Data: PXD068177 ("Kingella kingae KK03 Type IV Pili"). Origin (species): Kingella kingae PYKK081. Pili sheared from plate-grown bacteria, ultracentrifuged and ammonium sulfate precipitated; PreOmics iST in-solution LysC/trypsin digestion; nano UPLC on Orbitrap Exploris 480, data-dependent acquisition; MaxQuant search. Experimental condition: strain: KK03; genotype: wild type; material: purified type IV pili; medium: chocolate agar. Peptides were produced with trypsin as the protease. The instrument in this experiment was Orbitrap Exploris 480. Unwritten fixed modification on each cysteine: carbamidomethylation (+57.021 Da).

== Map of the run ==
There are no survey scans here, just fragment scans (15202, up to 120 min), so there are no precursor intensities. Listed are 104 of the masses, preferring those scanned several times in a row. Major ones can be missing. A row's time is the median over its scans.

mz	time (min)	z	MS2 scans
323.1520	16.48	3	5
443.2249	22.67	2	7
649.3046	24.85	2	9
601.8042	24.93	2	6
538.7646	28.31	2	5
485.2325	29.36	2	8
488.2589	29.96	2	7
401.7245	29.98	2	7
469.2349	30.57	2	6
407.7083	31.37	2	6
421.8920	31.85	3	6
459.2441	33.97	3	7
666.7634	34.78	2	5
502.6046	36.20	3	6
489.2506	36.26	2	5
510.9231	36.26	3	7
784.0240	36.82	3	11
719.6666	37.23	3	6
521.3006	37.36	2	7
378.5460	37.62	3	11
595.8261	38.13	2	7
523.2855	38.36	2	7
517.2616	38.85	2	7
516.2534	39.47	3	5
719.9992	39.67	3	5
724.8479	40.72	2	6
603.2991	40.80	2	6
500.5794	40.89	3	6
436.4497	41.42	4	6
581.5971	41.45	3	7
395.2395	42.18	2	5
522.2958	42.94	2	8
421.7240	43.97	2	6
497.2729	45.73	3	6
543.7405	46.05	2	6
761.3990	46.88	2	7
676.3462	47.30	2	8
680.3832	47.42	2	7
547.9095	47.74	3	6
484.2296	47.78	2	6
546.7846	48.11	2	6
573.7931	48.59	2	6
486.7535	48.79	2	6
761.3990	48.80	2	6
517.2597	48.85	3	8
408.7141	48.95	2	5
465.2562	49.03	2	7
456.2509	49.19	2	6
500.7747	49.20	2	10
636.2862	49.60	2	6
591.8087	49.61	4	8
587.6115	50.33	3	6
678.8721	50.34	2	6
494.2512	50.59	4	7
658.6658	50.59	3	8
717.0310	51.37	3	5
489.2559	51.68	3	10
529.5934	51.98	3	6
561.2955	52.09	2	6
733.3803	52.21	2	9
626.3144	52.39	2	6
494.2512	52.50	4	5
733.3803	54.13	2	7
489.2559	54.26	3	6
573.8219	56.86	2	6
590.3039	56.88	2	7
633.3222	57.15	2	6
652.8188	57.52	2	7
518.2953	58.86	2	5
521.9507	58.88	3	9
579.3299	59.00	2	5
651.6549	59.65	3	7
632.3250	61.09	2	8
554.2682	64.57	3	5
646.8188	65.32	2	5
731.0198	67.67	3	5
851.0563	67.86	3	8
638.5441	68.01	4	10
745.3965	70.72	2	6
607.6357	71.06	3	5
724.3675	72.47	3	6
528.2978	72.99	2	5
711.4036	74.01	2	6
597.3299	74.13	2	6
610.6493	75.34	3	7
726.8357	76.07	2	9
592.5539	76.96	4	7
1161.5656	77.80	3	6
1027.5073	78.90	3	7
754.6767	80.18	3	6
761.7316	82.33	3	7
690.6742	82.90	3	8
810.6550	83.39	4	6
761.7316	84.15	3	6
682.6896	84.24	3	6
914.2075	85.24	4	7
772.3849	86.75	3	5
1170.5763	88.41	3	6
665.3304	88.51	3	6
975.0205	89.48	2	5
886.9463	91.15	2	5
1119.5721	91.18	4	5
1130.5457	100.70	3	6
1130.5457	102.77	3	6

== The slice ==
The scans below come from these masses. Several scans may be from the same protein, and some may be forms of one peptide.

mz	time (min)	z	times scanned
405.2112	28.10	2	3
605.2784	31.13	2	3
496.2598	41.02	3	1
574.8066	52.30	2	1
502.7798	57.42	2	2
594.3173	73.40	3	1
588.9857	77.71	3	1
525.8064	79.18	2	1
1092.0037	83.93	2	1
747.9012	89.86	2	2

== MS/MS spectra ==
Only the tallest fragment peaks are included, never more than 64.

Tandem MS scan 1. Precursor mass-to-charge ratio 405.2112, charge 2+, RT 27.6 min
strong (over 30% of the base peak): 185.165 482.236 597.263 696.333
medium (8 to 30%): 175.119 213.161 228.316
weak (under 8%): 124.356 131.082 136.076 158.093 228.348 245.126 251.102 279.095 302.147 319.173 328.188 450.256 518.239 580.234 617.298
Peak annotations:
696.333: y6
175.119: y1
158.093: y1-NH3
617.298: b6-H2O
Candidates, best first:
1. LGFTTDR: 25%
2. something unlisted: 75%
Source protein: DNA topoisomerase 1 (topA, A0AAX2J2J9), if the peptide is right

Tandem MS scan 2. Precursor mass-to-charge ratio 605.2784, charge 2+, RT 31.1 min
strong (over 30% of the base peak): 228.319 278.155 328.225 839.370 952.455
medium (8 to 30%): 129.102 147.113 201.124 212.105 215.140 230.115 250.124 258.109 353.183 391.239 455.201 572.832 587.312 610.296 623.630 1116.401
Peak annotations:
839.370: y7
952.455: y8
610.296: y5
258.109: b2
230.115: a2
353.183: b3-H2O
Candidates, best first:
1. QELNDGNYTR: 90%
Source protein: Outer membrane protein assembly factor BamD (comL, A0AAX2J545)

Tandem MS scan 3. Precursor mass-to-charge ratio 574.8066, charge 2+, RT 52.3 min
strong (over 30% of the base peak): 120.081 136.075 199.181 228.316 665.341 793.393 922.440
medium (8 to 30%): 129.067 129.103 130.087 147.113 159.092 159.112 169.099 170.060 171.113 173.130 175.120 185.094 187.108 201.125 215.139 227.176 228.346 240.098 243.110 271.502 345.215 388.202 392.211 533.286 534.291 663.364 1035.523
Peak annotations:
922.440: y7
199.181: a2
793.393: y6
120.081: Imm-F
665.341: y5
1035.523: y8
227.176: b2
243.110: internal QN
175.120: y1
Candidates, best first:
1. ILEQFQNTR: 99%
Source protein: Outer membrane protein assembly factor BamD (comL, A0AAX2J545)

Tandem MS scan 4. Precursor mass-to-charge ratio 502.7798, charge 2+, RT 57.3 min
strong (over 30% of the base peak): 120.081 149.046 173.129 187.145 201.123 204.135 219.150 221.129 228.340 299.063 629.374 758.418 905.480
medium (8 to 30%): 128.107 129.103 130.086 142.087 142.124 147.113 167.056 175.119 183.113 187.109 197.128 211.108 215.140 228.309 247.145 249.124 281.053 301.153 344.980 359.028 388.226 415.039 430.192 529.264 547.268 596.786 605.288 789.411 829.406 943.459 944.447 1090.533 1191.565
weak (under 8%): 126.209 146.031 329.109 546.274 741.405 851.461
Peak annotations:
758.418: y6
120.081: Imm-F
219.150: a2
905.480: y7
629.374: y5
247.145: b2
388.226: y3
175.119: y1
Candidates, best first:
1. VFEQLVNR: 98%
Source protein: Outer membrane protein assembly factor BamD (comL, A0AAX2J545)

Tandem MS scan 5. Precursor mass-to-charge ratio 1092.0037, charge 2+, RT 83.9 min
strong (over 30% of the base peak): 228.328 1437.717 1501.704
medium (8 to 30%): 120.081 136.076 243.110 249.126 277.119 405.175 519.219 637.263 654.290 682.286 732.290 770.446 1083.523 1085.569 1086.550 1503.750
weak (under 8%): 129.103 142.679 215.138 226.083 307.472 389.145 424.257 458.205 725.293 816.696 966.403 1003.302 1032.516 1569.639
Peak annotations:
1501.704: y13
682.286: b5
136.076: Imm-Y
277.119: b2
405.175: b3
120.081: Imm-F
519.219: b4
249.126: a2
654.290: a5
770.446: y6
129.103: y1-H2O
1032.516: y8
Candidates, best first:
1. FEQNYPASVDM(+15.99)DYALYLK: 90%
Source protein: Outer membrane protein assembly factor BamD (comL, A0AAX2J545)

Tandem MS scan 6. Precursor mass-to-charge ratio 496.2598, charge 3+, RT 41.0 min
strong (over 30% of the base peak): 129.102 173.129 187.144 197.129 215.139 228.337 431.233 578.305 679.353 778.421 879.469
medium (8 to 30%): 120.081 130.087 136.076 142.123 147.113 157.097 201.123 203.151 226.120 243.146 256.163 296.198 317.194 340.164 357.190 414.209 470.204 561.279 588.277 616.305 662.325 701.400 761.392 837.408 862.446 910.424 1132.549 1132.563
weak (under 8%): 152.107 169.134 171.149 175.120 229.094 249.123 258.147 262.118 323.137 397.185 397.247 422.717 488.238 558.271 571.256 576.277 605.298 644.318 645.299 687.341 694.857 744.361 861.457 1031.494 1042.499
Peak annotations:
679.353: y6
129.102: a2
662.325: y6-NH3
1132.549: y11
837.408: y8
157.097: b2
147.113: y1
256.163: b3
120.081: Imm-F
130.087: y1-NH3
616.305: y12^2
258.147: y2-NH3
397.185: internal TGHT
1031.494: y10
Candidates, best first:
1. VGVVTGHTGDFAAQK: 99%
Source protein: Arginine-binding extracellular protein ArtP (artP, A0AAX2J2Z3)

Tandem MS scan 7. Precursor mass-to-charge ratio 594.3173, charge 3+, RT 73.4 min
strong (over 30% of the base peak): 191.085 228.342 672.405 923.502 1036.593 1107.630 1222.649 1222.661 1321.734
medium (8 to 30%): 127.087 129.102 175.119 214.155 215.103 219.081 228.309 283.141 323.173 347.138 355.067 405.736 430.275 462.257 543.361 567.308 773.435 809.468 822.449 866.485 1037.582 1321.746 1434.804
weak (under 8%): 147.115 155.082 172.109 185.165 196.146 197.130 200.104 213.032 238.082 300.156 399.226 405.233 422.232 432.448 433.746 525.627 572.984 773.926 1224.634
Peak annotations:
923.502: y9
1036.593: y10
1107.630: y11
1321.734: y13
191.085: a2
672.405: y6
1222.649: y12
543.361: y5
866.485: y8
347.138: b3
1434.804: y14
462.257: y9^2
175.119: y1
809.468: y7
283.141: b3-CH4SO
219.081: b2
430.275: y4
215.103: internal VD
399.226: internal LVDA
155.082: b2-CH4SO
300.156: internal DAL
405.233: y7^2
200.104: internal AQ
572.984: precursor-CH4SO^3
433.746: y8^2
172.109: internal AQ-CO
Candidates, best first:
1. M(+15.99)AQLVDALGGHEIAIAR: 99%
Source protein: Outer membrane protein assembly factor BamD (comL, A0AAX2J545)

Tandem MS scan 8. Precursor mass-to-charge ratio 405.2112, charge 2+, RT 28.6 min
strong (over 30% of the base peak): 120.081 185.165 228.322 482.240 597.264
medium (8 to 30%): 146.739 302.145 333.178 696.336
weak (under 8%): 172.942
Peak annotations:
120.081: Imm-F
696.336: y6
Candidates, best first:
1. LGFTTDR: 50%
2. something unlisted: 50%
Source protein: DNA topoisomerase 1 (topA, A0AAX2J2J9), if the peptide is right

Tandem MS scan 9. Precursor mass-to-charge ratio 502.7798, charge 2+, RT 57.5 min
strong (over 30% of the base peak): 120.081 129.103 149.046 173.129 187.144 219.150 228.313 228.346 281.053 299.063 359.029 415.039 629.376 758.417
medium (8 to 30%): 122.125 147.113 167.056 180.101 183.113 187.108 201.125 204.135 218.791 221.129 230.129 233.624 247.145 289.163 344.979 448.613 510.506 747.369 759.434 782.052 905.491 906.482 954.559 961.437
Same precursor as scan 4 and at about the same time. Recurring here: scan 4's b2, y5, y6 and y7.
Peak annotations:
120.081: Imm-F
758.417: y6
219.150: a2
629.376: y5
247.145: b2
905.491: y7
289.163: y2
Candidates, best first:
1. VFEQLVNR: 98%
Source protein: Outer membrane protein assembly factor BamD (comL, A0AAX2J545)

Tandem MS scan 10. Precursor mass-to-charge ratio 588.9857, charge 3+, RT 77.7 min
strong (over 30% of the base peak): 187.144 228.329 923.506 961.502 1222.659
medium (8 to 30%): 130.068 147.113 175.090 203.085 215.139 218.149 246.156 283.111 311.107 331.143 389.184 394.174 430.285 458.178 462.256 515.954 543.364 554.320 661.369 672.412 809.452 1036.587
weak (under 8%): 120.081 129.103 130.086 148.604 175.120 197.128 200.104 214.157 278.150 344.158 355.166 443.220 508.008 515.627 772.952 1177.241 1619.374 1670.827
Against scan 7, this peptide measures about 15.99 Da lighter. The peaks in common include scan 7's y4, y5, y6, y7, y9, y9^2, y10 and y12. Shifted by that mass: that scan's b2 to 203.085, b3 to 331.143.
Peak annotations:
923.506: y9
1222.659: y12
661.369: y13^2
175.090: a2
462.256: y9^2
1036.587: y10
331.143: b3
672.412: y6
554.320: y11^2
430.285: y4
809.452: y7
203.085: b2
543.364: y5
246.156: y2
175.120: y1
Candidates, best first:
1. MAQLVDALGGHEIAIAR: 99%
Source protein: Outer membrane protein assembly factor BamD (comL, A0AAX2J545)

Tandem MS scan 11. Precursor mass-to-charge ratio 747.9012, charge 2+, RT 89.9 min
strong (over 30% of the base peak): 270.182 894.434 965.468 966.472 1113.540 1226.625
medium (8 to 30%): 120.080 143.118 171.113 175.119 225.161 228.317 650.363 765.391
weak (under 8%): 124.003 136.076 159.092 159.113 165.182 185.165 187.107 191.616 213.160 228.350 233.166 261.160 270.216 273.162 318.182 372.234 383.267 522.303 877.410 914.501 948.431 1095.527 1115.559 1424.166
Peak annotations:
270.182: b3
894.434: y7
965.468: y8
171.113: b2
650.363: y5
765.391: y6
143.118: a2
175.119: y1
120.080: Imm-F
522.303: y4
185.165: internal LV-CO
233.166: internal LF-CO
213.160: internal LV
261.160: internal LF
383.267: b4
877.410: y7-NH3
Candidates, best first:
1. GLVLFAEDQSFLR: 99%
Source protein: Outer membrane protein assembly factor BamD (comL, A0AAX2J545)

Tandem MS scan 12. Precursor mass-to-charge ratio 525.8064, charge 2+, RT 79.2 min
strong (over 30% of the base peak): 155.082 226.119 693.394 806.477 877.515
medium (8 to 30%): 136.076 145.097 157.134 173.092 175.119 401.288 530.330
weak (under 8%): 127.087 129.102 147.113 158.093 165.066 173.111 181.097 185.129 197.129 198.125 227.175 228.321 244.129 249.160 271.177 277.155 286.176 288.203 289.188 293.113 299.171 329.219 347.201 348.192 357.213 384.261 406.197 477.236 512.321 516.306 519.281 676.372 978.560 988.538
Peak annotations:
693.394: y5
877.515: y7
806.477: y6
226.119: b3-H2O
155.082: b2-H2O
530.330: y4
145.097: a2
173.092: b2
175.119: y1
401.288: y3
157.134: internal AL-CO
136.076: Imm-Y
244.129: b3
406.197: internal LYE
185.129: internal AL
293.113: internal YE
978.560: y8
271.177: y2-NH3
288.203: y2
329.219: a4
249.160: internal LY-CO
277.155: internal LY
384.261: y3-NH3
347.201: y5^2
477.236: internal ALYE
357.213: b4
676.372: y5-NH3
286.176: internal TAL
158.093: y1-NH3
348.192: internal ALY
512.321: y4-H2O
519.281: internal LYEL
227.175: internal LL
Candidates, best first:
1. ATALYELLR as its M+1 isotope: 99%
Source protein: Outer membrane protein assembly factor BamD (comL, A0AAX2J545)

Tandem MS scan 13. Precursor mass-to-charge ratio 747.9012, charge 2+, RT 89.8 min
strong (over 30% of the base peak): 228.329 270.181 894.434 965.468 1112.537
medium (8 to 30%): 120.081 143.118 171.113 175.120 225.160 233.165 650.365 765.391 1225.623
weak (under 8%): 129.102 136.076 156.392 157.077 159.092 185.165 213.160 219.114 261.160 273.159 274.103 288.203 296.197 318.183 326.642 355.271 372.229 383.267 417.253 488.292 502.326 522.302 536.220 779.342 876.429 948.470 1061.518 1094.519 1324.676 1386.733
The same precursor as scan 11 and at about the same time. Shared peaks include that scan's b3, b4, y1, y4, y5, y6, y7 and y8.
Peak annotations:
1112.537: y9
965.468: y8
270.181: b3
894.434: y7
171.113: b2
1225.623: y10
650.365: y5
765.391: y6
143.118: a2
120.081: Imm-F
233.165: internal LF-CO
175.120: y1
383.267: b4
522.302: y4
185.165: internal LV-CO
261.160: internal LF
213.160: internal LV
876.429: y7-H2O
355.271: a4
219.114: internal FA
288.203: y2
1094.519: y9-H2O
Candidates, best first:
1. GLVLFAEDQSFLR: 99%
Source protein: Outer membrane protein assembly factor BamD (comL, A0AAX2J545)

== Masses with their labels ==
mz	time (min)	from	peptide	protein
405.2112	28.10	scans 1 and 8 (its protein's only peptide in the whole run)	LGFTTDR (uncertain)	topA, if the peptide is right (rests on one peptide)
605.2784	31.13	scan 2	QELNDGNYTR	comL
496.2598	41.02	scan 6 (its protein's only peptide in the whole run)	VGVVTGHTGDFAAQK	artP (rests on one peptide)
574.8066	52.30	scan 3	ILEQFQNTR	comL
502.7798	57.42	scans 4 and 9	VFEQLVNR	comL
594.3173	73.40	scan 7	M(+15.99)AQLVDALGGHEIAIAR	comL
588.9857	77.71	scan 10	MAQLVDALGGHEIAIAR	comL
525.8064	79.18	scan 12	ATALYELLR as its M+1 isotope	comL
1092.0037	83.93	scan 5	FEQNYPASVDM(+15.99)DYALYLK	comL
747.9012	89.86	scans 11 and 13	GLVLFAEDQSFLR	comL

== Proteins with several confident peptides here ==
- Scans 2, 3, 4, 5, 7, 9, 10, 11, 12 and 13: 7 peptides of Outer membrane protein assembly factor BamD (comL, A0AAX2J545). These scans cover residues 45-63, 99-129, 150-157, 171-187 and 205-213 of its 268 residues.